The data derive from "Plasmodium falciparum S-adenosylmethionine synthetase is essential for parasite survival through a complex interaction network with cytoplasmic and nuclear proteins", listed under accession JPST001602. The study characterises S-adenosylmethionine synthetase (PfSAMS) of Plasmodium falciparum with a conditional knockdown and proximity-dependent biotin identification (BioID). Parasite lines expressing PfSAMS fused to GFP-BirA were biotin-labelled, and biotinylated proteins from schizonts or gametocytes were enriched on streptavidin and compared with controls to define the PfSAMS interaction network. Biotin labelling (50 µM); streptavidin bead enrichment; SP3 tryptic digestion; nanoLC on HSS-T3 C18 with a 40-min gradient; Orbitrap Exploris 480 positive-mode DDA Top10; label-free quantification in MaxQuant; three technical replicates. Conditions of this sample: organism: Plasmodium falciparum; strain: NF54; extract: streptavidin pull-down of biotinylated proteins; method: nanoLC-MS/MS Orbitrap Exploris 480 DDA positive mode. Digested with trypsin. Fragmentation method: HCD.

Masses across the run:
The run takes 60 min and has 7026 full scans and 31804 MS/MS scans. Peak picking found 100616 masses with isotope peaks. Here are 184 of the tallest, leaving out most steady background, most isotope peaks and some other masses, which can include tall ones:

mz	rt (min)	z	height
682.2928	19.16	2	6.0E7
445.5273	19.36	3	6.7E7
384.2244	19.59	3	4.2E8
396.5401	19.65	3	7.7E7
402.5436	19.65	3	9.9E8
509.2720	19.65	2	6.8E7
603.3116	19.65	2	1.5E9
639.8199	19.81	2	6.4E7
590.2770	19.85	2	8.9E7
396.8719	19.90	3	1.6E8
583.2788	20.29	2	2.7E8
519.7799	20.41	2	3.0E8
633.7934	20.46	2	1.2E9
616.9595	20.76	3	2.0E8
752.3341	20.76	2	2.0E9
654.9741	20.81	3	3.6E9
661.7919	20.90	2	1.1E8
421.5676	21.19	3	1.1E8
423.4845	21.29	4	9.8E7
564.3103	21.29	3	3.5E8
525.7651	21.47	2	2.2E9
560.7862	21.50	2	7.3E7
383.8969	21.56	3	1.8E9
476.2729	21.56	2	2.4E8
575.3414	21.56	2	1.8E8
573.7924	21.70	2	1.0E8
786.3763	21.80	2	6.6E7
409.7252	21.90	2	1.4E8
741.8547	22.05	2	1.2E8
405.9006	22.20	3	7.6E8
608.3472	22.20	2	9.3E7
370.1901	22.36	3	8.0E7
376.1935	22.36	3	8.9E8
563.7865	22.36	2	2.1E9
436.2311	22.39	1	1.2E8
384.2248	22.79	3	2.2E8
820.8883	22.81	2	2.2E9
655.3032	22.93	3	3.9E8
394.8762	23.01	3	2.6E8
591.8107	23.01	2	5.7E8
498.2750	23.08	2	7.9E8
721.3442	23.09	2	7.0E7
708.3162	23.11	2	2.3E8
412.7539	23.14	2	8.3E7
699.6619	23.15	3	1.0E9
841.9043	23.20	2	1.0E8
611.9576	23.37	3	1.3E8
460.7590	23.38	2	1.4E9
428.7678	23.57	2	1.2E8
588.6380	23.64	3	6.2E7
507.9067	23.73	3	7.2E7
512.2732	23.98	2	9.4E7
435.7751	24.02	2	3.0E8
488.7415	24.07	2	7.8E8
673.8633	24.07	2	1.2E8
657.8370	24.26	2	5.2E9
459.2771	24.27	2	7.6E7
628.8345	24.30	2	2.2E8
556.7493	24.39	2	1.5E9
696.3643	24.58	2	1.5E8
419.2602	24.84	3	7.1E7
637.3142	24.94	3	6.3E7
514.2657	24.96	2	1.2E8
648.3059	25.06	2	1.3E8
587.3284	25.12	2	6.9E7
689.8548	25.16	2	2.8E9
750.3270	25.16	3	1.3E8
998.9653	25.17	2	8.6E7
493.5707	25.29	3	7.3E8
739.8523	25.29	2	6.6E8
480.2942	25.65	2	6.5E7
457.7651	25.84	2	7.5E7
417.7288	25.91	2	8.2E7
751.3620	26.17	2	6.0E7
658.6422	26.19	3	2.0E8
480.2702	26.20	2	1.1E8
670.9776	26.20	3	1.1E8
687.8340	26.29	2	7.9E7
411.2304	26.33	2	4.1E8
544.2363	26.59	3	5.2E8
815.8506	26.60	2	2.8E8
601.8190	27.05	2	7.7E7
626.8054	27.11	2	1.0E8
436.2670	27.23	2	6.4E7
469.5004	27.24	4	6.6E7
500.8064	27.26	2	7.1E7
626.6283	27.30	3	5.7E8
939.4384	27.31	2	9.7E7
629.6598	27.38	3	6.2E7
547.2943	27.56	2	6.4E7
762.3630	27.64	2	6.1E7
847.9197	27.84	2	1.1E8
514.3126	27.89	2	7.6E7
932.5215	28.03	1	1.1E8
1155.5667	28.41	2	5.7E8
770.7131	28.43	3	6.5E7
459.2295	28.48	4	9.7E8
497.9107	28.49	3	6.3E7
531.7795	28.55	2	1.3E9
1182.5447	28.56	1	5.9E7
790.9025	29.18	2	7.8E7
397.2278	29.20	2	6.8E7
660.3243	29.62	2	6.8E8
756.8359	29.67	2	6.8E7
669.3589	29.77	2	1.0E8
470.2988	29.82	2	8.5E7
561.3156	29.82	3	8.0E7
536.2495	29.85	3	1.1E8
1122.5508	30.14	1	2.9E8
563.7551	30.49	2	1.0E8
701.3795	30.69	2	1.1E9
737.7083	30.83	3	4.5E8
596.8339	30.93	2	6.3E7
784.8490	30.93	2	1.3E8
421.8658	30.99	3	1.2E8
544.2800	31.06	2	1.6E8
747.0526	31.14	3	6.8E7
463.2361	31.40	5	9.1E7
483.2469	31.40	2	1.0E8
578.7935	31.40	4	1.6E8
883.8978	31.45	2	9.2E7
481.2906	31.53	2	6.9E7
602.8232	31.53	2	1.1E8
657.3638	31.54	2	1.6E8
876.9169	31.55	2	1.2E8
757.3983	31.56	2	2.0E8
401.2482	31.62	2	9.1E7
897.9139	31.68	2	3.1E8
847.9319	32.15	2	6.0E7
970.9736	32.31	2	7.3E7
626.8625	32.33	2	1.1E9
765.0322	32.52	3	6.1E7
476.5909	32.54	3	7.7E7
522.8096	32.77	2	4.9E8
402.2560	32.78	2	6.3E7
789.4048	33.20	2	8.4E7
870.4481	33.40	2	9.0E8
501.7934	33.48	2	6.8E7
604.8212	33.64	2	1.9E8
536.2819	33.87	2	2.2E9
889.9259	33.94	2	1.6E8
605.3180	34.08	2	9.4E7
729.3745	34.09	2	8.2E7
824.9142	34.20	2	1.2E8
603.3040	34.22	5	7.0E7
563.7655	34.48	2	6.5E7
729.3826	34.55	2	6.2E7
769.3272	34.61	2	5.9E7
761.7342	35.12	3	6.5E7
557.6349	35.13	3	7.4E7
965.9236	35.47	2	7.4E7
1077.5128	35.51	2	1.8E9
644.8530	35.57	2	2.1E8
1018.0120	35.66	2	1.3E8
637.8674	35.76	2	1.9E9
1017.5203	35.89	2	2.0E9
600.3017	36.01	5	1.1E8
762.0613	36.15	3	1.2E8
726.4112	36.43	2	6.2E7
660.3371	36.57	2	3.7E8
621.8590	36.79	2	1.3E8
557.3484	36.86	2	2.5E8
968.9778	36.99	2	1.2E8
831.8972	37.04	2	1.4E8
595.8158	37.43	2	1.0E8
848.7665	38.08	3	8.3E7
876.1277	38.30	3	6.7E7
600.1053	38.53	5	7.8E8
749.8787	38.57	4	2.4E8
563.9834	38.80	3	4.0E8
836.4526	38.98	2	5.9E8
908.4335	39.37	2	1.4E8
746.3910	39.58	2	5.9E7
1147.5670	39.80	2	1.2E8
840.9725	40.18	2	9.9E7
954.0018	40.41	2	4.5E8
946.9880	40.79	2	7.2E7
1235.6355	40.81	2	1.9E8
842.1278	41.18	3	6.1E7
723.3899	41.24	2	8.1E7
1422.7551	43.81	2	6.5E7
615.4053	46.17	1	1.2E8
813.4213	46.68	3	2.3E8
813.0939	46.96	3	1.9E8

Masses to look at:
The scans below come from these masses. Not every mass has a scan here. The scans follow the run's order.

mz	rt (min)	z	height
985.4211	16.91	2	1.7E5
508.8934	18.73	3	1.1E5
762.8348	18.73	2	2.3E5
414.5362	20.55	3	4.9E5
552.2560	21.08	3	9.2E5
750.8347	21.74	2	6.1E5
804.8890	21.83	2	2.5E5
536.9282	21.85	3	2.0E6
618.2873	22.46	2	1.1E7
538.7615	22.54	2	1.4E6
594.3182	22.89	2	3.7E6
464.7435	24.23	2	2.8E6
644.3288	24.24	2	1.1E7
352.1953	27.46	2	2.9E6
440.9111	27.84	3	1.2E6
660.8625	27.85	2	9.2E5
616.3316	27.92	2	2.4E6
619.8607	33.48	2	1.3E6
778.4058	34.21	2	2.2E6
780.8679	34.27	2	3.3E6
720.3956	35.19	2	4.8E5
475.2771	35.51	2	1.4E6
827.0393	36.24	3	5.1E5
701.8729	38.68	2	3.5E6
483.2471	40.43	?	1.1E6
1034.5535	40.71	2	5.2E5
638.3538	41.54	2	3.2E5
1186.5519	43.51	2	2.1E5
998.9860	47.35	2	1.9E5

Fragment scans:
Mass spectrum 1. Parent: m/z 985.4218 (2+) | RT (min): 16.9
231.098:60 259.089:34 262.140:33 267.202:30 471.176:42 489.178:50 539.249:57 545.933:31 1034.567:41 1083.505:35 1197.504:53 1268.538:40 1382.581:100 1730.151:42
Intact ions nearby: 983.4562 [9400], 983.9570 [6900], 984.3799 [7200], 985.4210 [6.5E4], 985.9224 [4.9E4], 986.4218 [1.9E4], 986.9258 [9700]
Leading candidate: EETEVNADSAEQQNYDK
Confidence: 0.90
Peak identities:
1382.581,y12
231.098,a2
539.249,y4
1197.504,y10
489.178,b4
471.176,b4-H2O
1268.538,y11
259.089,b2
262.140,y2

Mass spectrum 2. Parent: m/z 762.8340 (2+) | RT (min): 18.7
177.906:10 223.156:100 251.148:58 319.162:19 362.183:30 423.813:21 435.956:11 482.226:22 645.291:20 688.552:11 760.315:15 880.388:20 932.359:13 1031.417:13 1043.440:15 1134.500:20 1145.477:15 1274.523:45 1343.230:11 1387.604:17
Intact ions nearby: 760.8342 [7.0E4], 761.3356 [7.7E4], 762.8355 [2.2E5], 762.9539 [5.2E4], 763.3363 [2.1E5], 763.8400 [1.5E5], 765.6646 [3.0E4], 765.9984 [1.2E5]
Leading candidate: HIENVGDDYYGDK
Confidence: 0.99
Peak identities:
223.156,a2
251.148,b2
1274.523,y11
362.183,b3-H2O
482.226,y4
645.291,y5
880.388,b8
319.162,y3
1387.604,y12
760.315,y6
1145.477,y10
1043.440,b9
1031.417,y9
932.359,y8

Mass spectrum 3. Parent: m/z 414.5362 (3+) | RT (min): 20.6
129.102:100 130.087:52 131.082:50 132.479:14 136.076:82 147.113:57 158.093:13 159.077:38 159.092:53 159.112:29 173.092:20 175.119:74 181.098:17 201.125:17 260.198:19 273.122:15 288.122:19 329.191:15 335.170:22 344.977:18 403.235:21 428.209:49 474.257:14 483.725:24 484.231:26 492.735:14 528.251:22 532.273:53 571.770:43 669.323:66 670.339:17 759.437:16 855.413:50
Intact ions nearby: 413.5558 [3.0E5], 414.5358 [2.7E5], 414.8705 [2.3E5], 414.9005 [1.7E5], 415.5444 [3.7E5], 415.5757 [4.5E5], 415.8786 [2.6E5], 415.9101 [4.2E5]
Leading candidate: VSAEWHEIDR
Confidence: 0.99
Peak identities:
175.119,y1
159.092,imm W
532.273,y4
131.082,internal-SA-CO
855.413,y6
428.209,y6^2
571.770,y9^2
159.077,internal-SA
159.112,a2
484.231,y7-H2O^2 iso1
483.725,y7-H2O^2
335.170,y5^2
528.251,y8^2
403.235,y3
288.122,internal-SAE
273.122,y2-NH3
492.735,y7^2
158.093,y1-NH3

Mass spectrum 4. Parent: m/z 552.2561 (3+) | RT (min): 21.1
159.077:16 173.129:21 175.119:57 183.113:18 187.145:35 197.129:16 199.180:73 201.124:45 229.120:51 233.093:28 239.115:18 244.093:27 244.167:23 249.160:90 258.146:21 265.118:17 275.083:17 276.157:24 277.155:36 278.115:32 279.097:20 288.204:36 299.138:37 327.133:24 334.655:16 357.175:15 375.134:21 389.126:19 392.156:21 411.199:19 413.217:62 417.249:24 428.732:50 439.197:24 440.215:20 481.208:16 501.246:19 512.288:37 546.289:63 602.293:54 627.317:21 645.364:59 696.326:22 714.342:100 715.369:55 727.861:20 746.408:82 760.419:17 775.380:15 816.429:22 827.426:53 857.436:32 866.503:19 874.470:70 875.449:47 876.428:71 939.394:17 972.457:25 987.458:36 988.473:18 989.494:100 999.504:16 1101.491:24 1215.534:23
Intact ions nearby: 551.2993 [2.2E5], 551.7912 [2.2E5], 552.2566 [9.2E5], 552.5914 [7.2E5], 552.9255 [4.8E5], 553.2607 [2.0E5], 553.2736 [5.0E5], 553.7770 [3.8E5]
Leading candidate: IYYNNC[+57.0215]LSDVHEK
Confidence: 0.99
Peak identities:
714.342,y6
249.160,a2
413.217,y3
827.426,y7
512.288,y4
987.458,y8
277.155,b2
439.197,internal-SDVH
1101.491,y9
276.157,y2
1215.534,y10
696.326,y6-H2O
258.146,y2-H2O
392.156,internal-YNN
627.317,y5
440.215,b3
389.126,internal-NNC[+57.0215]
481.208,internal-DVHE

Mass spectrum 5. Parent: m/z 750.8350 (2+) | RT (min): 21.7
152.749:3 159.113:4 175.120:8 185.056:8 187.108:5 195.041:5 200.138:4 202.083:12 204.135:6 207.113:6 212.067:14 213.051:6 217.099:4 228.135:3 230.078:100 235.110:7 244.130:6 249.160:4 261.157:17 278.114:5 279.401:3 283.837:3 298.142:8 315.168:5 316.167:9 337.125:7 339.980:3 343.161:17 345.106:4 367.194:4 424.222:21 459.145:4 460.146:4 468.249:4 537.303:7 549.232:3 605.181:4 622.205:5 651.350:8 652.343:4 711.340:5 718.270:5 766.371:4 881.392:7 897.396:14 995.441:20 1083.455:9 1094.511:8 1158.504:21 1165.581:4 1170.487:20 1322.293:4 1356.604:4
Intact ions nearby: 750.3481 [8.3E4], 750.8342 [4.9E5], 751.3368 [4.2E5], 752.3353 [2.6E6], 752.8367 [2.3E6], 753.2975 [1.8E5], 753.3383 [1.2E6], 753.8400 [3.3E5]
Leading candidate: DNIYNDDNIYNK
Confidence: 0.99
Peak identities:
230.078,b2
1158.504,y9
424.222,y3
995.441,y8
261.157,y2
343.161,b3
212.067,b2-H2O
202.083,a2
651.350,y5
881.392,y7
537.303,y4
213.051,b2-NH3
244.130,y2-NH3
718.270,b6-NH3
315.168,a3
278.114,internal-YN
200.138,internal-NI-CO
766.371,y6
345.106,internal-NDD
459.145,internal-NDDN
228.135,internal-NI

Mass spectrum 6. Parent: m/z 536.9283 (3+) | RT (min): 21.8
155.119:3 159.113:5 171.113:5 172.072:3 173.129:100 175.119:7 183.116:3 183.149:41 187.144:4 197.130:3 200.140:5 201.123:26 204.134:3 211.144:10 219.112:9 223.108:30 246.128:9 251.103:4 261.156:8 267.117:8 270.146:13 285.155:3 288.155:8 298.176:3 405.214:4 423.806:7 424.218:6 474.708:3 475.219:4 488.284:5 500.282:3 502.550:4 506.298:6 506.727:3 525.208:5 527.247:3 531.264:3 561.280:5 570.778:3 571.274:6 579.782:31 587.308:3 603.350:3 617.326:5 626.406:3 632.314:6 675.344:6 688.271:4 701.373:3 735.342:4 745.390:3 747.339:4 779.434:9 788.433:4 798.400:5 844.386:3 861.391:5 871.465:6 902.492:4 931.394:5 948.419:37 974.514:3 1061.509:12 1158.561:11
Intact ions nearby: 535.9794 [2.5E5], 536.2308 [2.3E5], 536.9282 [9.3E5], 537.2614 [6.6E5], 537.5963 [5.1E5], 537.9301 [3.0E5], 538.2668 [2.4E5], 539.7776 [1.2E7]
Leading candidate: SLSYPISNDAHYNK
Confidence: 0.99
Peak identities:
173.129,a2
183.149,internal-PI-CO
948.419,y8
579.782,y10^2
223.108,internal-SY-CO
201.123,b2
270.146,b3-H2O
1061.509,y9
1158.561,y10
211.144,internal-PI
288.155,b3
261.156,y2
424.218,y3
571.274,y10-NH3^2
632.314,y5
561.280,y4
931.394,y8-NH3
861.391,y7
747.339,y6
251.103,internal-SY
474.708,y8^2
527.247,internal-PISND
183.116,b2-H2O
298.176,internal-PIS
570.778,y10-H2O^2
531.264,y9^2

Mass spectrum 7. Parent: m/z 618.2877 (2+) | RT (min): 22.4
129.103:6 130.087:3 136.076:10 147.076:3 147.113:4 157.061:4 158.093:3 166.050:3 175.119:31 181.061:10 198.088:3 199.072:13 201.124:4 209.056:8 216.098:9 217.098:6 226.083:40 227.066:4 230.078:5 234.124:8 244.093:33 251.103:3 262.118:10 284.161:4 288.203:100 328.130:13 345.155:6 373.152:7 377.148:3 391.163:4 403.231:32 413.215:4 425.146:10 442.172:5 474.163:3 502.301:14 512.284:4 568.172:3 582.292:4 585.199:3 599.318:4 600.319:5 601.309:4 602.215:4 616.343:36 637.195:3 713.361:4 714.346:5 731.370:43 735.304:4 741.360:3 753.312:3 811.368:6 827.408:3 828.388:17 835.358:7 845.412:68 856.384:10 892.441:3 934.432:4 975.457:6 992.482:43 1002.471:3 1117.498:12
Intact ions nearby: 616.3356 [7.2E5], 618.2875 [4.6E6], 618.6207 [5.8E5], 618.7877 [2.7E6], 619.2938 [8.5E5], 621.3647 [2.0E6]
Leading candidate: ENFNDNVDLR
Confidence: 0.99
Peak identities:
288.203,y2
845.412,y7
731.370,y6
992.482,y8
226.083,b2-H2O
616.343,y5
244.093,b2
403.231,y3
175.119,y1
828.388,y7-NH3
502.301,y4
262.118,internal-NF
216.098,a2
234.124,internal-NF-CO
373.152,b3-H2O
975.457,y8-NH3
714.346,y6-NH3
230.078,internal-ND
713.361,y6-H2O
599.318,y5-NH3
227.066,b2-NH3
391.163,b3
158.093,y1-NH3
377.148,internal-FND
827.408,y7-H2O

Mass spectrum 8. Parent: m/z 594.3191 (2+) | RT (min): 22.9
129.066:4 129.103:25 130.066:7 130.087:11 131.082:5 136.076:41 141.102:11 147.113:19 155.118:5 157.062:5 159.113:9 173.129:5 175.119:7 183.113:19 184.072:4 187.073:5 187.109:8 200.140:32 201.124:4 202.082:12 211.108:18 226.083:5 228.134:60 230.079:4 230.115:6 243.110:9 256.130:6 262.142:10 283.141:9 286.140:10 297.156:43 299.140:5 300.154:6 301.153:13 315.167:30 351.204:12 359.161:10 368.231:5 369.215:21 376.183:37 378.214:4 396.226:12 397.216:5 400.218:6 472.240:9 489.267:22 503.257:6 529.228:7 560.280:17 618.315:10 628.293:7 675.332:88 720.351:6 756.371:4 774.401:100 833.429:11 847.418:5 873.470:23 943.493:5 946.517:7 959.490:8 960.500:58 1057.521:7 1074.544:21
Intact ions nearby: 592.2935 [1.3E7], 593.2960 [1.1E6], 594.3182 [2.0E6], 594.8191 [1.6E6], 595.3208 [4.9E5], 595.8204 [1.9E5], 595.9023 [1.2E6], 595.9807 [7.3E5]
Leading candidate: INSVVGEINDK
Confidence: 0.99
Peak identities:
774.401,y7
675.332,y6
228.134,b2
960.500,y9
297.156,b3-H2O
376.183,y3
200.140,a2
315.167,b3
129.103,y1-H2O
873.470,y8
489.267,y4
1074.544,y10
147.113,y1
211.108,b2-NH3
301.153,internal-NSV
396.226,b4-H2O
202.082,internal-NS
130.087,y1-NH3
286.140,internal-VGE
262.142,y2
618.315,y5
159.113,internal-SV-CO
283.141,internal-NSV-H2O
472.240,y4-NH3
187.109,internal-SV
1057.521,y10-NH3
400.218,internal-NSVV
300.154,internal-GEI
187.073,internal-GE
230.079,internal-ND
184.072,internal-NS-H2O

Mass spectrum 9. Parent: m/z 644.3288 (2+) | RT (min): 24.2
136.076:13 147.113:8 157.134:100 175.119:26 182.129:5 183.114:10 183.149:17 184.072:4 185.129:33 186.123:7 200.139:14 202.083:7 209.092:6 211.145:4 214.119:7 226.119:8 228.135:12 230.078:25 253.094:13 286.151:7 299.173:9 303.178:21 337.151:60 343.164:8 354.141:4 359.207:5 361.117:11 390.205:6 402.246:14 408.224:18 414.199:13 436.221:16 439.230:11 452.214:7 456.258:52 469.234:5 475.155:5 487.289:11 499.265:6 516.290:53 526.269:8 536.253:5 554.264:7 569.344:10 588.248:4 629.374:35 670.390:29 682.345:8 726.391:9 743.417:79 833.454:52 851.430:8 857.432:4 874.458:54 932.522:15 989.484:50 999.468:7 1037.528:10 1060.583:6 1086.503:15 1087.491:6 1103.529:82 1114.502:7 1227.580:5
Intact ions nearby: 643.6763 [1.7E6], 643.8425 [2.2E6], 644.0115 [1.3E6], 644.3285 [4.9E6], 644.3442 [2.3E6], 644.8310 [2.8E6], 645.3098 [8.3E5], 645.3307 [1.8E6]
Leading candidate: ALNDMNINVQR
Confidence: 0.99
Peak identities:
157.134,a2
1103.529,y9
743.417,y6
874.458,y7
516.290,y4
989.484,y8
629.374,y5
185.129,b2
175.119,y1
230.078,internal-ND
303.178,y2
1086.503,y9-NH3
402.246,y3
200.139,internal-LN-CO
414.199,b4
228.135,internal-LN
361.117,internal-NDM
726.391,y6-NH3
299.173,b3
343.164,internal-LND
214.119,internal-NV
186.123,internal-NV-CO
286.151,y2-NH3
202.083,internal-ND-CO
499.265,y4-NH3
857.432,y7-NH3
Probably mixed in: EPQVYTLPPSR [z=2] - y3 359.207, y4 456.258, y5 569.344, y6 670.390, y7 833.454, y8 932.522, y9 1060.583

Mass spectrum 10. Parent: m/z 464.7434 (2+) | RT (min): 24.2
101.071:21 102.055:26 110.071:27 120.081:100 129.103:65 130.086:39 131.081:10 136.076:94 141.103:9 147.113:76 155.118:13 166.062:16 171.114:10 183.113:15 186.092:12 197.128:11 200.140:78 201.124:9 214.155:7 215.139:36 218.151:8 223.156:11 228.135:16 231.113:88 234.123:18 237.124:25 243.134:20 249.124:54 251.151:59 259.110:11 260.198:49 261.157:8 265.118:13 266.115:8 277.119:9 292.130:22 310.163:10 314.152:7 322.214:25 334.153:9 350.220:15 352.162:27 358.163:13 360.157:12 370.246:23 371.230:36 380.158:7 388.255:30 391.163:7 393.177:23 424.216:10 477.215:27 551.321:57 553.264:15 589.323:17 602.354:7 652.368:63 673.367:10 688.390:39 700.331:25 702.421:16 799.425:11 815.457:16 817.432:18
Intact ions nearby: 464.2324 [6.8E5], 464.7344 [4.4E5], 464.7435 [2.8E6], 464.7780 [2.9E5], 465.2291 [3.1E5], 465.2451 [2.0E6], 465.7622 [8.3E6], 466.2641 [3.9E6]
Leading candidate: EFTYQLK
Confidence: 0.99
Peak identities:
120.081,imm F
136.076,imm Y
147.113,y1
129.103,y1-H2O
652.368,y5
551.321,y4
249.124,a2
260.198,y2
130.086,y1-NH3
371.230,y3-NH3
388.255,y3
102.055,a1
237.124,internal-TY-CO
393.177,internal-TYQ
370.246,y3-H2O
292.130,internal-YQ
101.071,imm Q
265.118,internal-TY
360.157,b3-H2O
259.110,b2-H2O
277.119,b2

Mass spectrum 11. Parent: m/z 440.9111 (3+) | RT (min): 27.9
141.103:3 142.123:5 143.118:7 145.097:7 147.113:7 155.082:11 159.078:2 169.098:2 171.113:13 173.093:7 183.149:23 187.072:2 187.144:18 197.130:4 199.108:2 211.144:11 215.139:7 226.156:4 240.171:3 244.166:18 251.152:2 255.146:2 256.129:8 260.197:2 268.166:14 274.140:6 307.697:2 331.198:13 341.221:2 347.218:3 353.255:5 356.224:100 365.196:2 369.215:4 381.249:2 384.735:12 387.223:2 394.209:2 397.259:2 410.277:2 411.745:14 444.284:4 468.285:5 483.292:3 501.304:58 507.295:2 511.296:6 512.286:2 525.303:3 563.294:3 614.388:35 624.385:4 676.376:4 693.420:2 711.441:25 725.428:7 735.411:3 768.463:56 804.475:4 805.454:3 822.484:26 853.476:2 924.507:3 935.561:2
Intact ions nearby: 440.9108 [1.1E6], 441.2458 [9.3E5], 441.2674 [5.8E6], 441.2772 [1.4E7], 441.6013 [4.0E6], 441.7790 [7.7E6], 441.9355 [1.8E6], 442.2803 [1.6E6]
Leading candidate: GEIPAEIVLHDK
Confidence: 0.90
Peak identities:
147.113,y1
511.296,y9^2
924.507,y8
159.078,a2
187.072,b2
853.476,y7
512.286,y4
Probably mixed in: ITATLPTINHLK [z=3] - b2 215.139, y2 260.197, b4 387.223, y3 397.259, y5 624.385, y7 822.484

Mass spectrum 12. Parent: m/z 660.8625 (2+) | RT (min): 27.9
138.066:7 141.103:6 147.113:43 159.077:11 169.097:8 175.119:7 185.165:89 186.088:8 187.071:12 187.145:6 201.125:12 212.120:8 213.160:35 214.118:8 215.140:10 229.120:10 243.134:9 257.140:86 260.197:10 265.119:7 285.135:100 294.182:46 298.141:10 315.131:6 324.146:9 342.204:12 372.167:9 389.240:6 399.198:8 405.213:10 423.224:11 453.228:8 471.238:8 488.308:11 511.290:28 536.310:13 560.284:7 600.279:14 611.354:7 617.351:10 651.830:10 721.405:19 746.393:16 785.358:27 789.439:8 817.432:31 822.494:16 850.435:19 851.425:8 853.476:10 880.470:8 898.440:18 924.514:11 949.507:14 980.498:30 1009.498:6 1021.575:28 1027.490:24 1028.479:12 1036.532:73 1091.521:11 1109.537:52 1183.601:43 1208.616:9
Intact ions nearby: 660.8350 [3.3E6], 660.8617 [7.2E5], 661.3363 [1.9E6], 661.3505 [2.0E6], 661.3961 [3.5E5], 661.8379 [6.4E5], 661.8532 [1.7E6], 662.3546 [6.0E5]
The same neutral mass as scan 11, in a different charge state and at about the same time. The peaks in common include scan 11's b2, y1, y7, y8 and y9^2.
Leading candidate: GEIPAEIVLHDK
Confidence: 0.90
Peak identities:
147.113,y1
1021.575,y9
511.290,y9^2
187.071,b2
159.077,a2
924.514,y8
853.476,y7
399.198,y3
611.354,y5
Probably mixed in: HFSVEGQLEFK [z=2] - b2 285.135, y2 294.182, b3 372.167, y3 423.224, b4 471.238, y4 536.310, b5 600.279, b7 785.358, y7 850.435, b8 898.440, y8 949.507, b9 1027.490, y9 1036.532, y10 1183.601

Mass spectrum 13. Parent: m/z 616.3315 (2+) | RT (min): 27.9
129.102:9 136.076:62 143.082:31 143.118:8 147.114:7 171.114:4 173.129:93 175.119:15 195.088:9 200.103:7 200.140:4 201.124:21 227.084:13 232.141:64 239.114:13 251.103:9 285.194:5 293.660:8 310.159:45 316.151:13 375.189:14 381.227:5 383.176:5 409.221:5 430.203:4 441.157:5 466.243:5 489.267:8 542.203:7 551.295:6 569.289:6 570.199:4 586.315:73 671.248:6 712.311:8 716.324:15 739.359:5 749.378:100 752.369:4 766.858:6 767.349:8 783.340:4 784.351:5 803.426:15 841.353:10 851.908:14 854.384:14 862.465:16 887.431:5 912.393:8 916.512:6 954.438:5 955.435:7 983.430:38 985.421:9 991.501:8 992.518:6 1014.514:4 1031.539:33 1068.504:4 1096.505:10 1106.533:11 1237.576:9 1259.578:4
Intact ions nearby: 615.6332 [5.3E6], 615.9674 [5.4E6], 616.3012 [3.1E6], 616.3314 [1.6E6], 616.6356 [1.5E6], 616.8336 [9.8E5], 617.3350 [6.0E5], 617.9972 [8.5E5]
Leading candidate: TVDLSNINLDK
Confidence: 0.99
Peak identities:
173.129,a2
1031.539,y9
201.124,b2
803.426,y7
316.151,b3
129.102,y1-H2O
489.267,y4
147.114,y1
916.512,y8
1014.514,y9-NH3

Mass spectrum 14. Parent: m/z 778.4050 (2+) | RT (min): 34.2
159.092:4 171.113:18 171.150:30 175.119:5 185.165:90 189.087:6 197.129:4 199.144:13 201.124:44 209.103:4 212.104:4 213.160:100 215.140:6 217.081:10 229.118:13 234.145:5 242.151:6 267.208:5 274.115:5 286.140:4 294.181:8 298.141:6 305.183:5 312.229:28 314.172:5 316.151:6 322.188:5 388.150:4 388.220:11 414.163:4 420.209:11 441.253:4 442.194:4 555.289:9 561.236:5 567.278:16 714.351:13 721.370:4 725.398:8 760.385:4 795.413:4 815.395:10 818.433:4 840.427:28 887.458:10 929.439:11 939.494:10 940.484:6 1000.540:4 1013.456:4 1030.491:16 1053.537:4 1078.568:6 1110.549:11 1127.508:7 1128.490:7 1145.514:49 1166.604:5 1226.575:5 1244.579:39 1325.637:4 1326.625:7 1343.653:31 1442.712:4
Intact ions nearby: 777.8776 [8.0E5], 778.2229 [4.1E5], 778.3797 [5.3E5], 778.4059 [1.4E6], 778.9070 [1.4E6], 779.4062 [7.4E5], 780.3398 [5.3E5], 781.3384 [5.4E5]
Leading candidate: IVVVDTNTFFDASK
Confidence: 0.99
Peak identities:
213.160,b2
185.165,a2
1145.514,y10
1244.579,y11
1343.653,y12
171.150,internal-VV-CO
312.229,b3
1030.491,y9
567.278,y5
714.351,y6
199.144,internal-VV
929.439,y8
420.209,y4
815.395,y7
217.081,internal-DT
1128.490,y10-NH3
1326.625,y12-NH3
1127.508,y10-H2O
298.141,internal-VDT-H2O
189.087,internal-DT-CO
316.151,internal-VDT
234.145,y2
305.183,y3
1226.575,y11-H2O
314.172,internal-VVD
1325.637,y12-H2O
1442.712,y13
1013.456,y9-NH3

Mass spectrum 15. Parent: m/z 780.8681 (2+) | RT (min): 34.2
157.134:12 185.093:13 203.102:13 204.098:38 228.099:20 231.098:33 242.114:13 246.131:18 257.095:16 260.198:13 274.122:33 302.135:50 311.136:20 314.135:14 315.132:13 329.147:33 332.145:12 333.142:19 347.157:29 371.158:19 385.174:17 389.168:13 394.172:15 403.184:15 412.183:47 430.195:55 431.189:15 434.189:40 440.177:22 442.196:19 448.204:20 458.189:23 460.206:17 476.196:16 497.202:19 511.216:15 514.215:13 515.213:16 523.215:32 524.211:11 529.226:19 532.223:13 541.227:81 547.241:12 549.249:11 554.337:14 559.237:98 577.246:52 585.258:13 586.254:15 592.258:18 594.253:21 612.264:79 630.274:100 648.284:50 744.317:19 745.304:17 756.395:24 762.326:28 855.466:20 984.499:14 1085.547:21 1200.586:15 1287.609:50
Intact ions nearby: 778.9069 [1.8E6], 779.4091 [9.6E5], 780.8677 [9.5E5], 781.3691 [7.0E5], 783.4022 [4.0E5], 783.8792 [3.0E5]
Leading candidate: LC[+57.0215]SDTEVSDFFIK
Confidence: 0.90
Peak identities:
1287.609,y11
274.122,b2
756.395,y6
1085.547,y9
855.466,y7
246.131,a2
1200.586,y10
554.337,y4
984.499,y8
260.198,y2

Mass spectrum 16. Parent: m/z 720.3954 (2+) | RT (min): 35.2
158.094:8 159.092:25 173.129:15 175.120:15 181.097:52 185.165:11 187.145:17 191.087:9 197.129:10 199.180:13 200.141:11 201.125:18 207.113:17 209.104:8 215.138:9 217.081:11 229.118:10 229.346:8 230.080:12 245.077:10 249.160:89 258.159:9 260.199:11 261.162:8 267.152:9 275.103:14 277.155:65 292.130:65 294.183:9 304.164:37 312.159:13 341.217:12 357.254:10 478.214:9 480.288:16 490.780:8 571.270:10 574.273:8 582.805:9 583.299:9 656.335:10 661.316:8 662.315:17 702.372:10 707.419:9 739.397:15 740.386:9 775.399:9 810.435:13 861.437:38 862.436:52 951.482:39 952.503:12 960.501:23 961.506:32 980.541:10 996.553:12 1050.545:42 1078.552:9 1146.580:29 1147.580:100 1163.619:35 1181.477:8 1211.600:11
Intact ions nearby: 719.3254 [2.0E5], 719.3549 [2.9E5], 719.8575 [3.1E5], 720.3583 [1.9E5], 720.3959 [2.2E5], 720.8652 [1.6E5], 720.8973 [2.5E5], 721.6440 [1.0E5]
Leading candidate: IYIVEDNISVFK
Confidence: 0.99
Peak identities:
249.160,a2
277.155,b2
1050.545,y9
951.482,y8
1163.619,y10
960.501,b8
480.288,y4
294.183,y2
707.419,y6
Probably mixed in: YQWVSILEDER [z=2] - y1 175.120, b2 292.130, y2 304.164, b3 478.214, y5 661.316, y7 861.437, y9 1146.580

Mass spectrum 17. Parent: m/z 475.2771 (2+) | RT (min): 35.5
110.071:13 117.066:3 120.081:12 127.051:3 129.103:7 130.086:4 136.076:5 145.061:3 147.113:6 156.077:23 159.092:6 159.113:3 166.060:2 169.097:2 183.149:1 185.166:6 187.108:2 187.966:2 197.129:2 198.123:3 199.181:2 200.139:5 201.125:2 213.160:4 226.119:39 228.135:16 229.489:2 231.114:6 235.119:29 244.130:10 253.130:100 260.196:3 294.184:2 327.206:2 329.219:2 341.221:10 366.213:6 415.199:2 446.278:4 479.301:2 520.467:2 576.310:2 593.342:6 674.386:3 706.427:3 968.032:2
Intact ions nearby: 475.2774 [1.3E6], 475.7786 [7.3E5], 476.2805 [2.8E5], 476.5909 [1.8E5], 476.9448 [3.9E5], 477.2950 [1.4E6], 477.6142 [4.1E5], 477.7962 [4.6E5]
Leading candidate: GSVLNLIPH
Confidence: 0.99
Peak identities:
253.130,y2
226.119,b3-H2O
235.119,y2-H2O
156.077,y1
228.135,internal-LN
110.071,imm H
244.130,b3
341.221,internal-LNL
593.342,y5
185.166,internal-VL-CO
366.213,y3
200.139,internal-LN-CO
213.160,internal-VL
706.427,y6
145.061,b2
159.113,internal-SV-CO
117.066,a2
127.051,b2-H2O
479.301,y4
576.310,y5-NH3
327.206,internal-VLN
187.108,internal-SV
169.097,internal-SV-H2O

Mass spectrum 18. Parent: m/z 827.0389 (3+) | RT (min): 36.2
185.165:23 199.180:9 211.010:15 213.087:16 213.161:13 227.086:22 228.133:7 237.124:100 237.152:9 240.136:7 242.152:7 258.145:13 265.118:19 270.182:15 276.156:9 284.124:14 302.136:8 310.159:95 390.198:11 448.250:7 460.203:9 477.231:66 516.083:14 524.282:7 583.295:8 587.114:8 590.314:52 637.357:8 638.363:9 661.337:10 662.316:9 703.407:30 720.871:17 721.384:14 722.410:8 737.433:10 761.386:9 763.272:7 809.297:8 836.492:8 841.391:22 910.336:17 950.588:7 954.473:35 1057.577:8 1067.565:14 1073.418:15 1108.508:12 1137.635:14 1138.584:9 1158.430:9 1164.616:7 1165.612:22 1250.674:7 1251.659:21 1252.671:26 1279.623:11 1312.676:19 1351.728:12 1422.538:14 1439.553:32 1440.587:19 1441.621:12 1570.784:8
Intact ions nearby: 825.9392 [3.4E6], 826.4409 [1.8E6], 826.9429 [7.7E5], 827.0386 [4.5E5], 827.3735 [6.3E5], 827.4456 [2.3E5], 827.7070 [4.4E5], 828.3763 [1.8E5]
Leading candidate: TYMDDHFYSFDK[+226.0776]IISNEK
Confidence: 0.90
Peak identities:
237.124,a2
477.231,y4
590.314,y5
703.407,y6
265.118,b2
910.336,b7
1073.418,b8
1422.538,b11
258.145,y2-H2O
390.198,y3
460.203,y4-NH3
276.156,y2
1057.577,y7
583.295,internal-DK[+226.0776]I
763.272,b6

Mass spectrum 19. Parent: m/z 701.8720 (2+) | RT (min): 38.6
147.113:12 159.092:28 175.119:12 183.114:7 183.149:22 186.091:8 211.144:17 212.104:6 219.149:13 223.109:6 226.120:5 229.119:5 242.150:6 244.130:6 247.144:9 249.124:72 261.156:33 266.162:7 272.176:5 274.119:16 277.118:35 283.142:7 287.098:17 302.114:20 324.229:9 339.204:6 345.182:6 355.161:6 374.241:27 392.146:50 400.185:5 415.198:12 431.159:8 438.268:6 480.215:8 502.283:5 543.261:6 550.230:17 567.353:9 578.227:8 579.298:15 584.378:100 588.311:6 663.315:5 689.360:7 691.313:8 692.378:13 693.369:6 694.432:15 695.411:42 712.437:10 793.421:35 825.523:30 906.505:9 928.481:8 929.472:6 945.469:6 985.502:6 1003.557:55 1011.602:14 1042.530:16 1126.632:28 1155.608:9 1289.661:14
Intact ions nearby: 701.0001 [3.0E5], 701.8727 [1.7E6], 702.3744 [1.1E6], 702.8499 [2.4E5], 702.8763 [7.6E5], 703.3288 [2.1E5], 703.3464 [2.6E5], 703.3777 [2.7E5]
Leading candidate: FEDWLQPILNK
Confidence: 0.99
Peak identities:
584.378,y5
249.124,a2
392.146,b3
695.411,y6-NH3
277.118,b2
261.156,y2
825.523,y7
1126.632,y9
159.092,imm W
374.241,y3
183.149,internal-PI-CO
302.114,internal-DW
550.230,a4
211.144,internal-PI
274.119,internal-DW-CO
1011.602,y8
415.198,internal-DWL
147.113,y1
712.437,y6
567.353,y5-NH3
324.229,internal-PIL
578.227,b4
691.313,b5
431.159,internal-EDW
244.130,y2-NH3
242.150,internal-LQ
543.261,internal-DWLQ
339.204,internal-LQP
226.120,internal-QP
663.315,a5

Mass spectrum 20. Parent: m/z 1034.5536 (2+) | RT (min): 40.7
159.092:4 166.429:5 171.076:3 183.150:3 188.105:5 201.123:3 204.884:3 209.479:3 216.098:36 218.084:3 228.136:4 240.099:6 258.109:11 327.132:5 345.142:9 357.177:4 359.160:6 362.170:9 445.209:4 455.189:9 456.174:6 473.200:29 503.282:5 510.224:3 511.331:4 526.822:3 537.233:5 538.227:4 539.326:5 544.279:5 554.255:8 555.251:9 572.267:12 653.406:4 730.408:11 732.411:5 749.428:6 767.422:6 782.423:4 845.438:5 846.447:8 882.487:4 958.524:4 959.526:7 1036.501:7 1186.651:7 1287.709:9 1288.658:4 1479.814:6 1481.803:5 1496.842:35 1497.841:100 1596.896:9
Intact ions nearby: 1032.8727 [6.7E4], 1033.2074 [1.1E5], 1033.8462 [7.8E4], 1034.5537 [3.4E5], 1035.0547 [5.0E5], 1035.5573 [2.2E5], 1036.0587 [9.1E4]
Leading candidate: NTEQVPLTNIIDNINEIK
Confidence: 0.90
Peak identities:
216.098,b2
1496.842,y13
473.200,b4
572.267,b5
258.109,internal-EQ
730.408,y6
345.142,b3
455.189,b4-H2O
554.255,b5-H2O
1479.814,y13-NH3
240.099,internal-EQ-H2O
359.160,internal-TEQ
456.174,b4-NH3
188.105,a2
503.282,y4
327.132,b3-H2O
845.438,y7
958.524,y8
228.136,internal-QV
357.177,internal-EQV

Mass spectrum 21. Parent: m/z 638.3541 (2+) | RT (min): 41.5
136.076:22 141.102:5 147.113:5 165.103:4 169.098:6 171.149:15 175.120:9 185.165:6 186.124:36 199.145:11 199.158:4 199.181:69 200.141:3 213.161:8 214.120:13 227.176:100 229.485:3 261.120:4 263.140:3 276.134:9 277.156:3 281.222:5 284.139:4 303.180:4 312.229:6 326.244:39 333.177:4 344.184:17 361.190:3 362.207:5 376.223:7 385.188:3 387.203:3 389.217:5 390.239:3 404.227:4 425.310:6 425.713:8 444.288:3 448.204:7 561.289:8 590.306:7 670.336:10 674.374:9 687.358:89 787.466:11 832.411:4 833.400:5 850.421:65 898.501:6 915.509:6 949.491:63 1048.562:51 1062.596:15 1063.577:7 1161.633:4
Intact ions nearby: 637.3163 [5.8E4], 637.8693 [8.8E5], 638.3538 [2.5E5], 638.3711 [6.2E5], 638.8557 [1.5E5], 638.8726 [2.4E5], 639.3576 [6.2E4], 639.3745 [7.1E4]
Leading candidate: NVFQILLDADK
Confidence: 0.99
Peak identities:
186.124,a2
1062.596,y9
214.120,b2
787.466,y7
674.374,y6
561.289,y5
448.204,y4
898.501,y8-NH3
915.509,y8
147.113,y1
1161.633,y10
333.177,y3
361.190,b3
Probably mixed in: LLVVYPWTQR [z=2] - y1 175.120, b2 227.176, y2 303.180, b3 326.244, y3 404.227, b4 425.310, y4 590.306, y5 687.358, y6 850.421, y7 949.491, y8 1048.562

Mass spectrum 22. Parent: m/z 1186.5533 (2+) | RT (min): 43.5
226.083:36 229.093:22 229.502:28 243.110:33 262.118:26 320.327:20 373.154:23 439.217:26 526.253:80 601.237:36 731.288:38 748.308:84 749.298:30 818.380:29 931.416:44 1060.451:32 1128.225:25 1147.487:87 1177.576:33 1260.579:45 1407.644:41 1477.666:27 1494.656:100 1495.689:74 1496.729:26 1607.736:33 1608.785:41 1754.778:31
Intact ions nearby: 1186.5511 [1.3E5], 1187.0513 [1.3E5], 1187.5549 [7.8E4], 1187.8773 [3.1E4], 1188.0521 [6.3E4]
Leading candidate: QNFNNFLSFLSENYQSYEK
Confidence: 0.99
Peak identities:
1494.656,y12
1147.487,y9
748.308,b6-NH3
526.253,y4
1260.579,y10
931.416,y7
1407.644,y11
226.083,b2-NH3
601.237,b5-NH3
1607.736,y13
243.110,b2
1060.451,y8
1477.666,y12-NH3
262.118,internal-NF
439.217,y3
373.154,b3-NH3
229.093,internal-NN

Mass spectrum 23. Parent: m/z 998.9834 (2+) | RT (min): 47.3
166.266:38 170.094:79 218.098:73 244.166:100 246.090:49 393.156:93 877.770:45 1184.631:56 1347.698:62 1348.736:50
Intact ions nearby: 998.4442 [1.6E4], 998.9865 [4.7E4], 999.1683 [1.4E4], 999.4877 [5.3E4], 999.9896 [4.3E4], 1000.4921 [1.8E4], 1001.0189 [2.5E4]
Leading candidate: NMFEQYGYVVEVFFPK
Confidence: 0.90
Peak identities:
244.166,y2
393.156,b3
218.098,a2
1347.698,y11
1184.631,y10
246.090,b2

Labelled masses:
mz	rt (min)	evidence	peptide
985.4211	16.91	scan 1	EETEVNADSAEQQNYDK
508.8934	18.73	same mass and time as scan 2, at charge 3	HIENVGDDYYGDK
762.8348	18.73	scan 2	HIENVGDDYYGDK
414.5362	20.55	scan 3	VSAEWHEIDR
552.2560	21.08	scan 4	IYYNNC[+57.0215]LSDVHEK
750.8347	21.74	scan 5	DNIYNDDNIYNK
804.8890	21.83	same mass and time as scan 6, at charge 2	SLSYPISNDAHYNK
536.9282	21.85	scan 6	SLSYPISNDAHYNK
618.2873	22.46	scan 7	ENFNDNVDLR
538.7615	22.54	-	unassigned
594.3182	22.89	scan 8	INSVVGEINDK
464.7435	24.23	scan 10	EFTYQLK
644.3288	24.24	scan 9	ALNDMNINVQR
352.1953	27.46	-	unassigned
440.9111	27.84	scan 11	GEIPAEIVLHDK
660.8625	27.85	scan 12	GEIPAEIVLHDK
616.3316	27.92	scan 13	TVDLSNINLDK
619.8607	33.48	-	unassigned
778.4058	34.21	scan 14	IVVVDTNTFFDASK
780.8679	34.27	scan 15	LC[+57.0215]SDTEVSDFFIK
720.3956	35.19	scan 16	IYIVEDNISVFK
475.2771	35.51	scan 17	GSVLNLIPH
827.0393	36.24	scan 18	TYMDDHFYSFDK[+226.0776]IISNEK
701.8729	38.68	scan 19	FEDWLQPILNK
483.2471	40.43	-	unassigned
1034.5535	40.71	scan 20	NTEQVPLTNIIDNINEIK
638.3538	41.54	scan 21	NVFQILLDADK
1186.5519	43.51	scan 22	QNFNNFLSFLSENYQSYEK
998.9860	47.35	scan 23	NMFEQYGYVVEVFFPK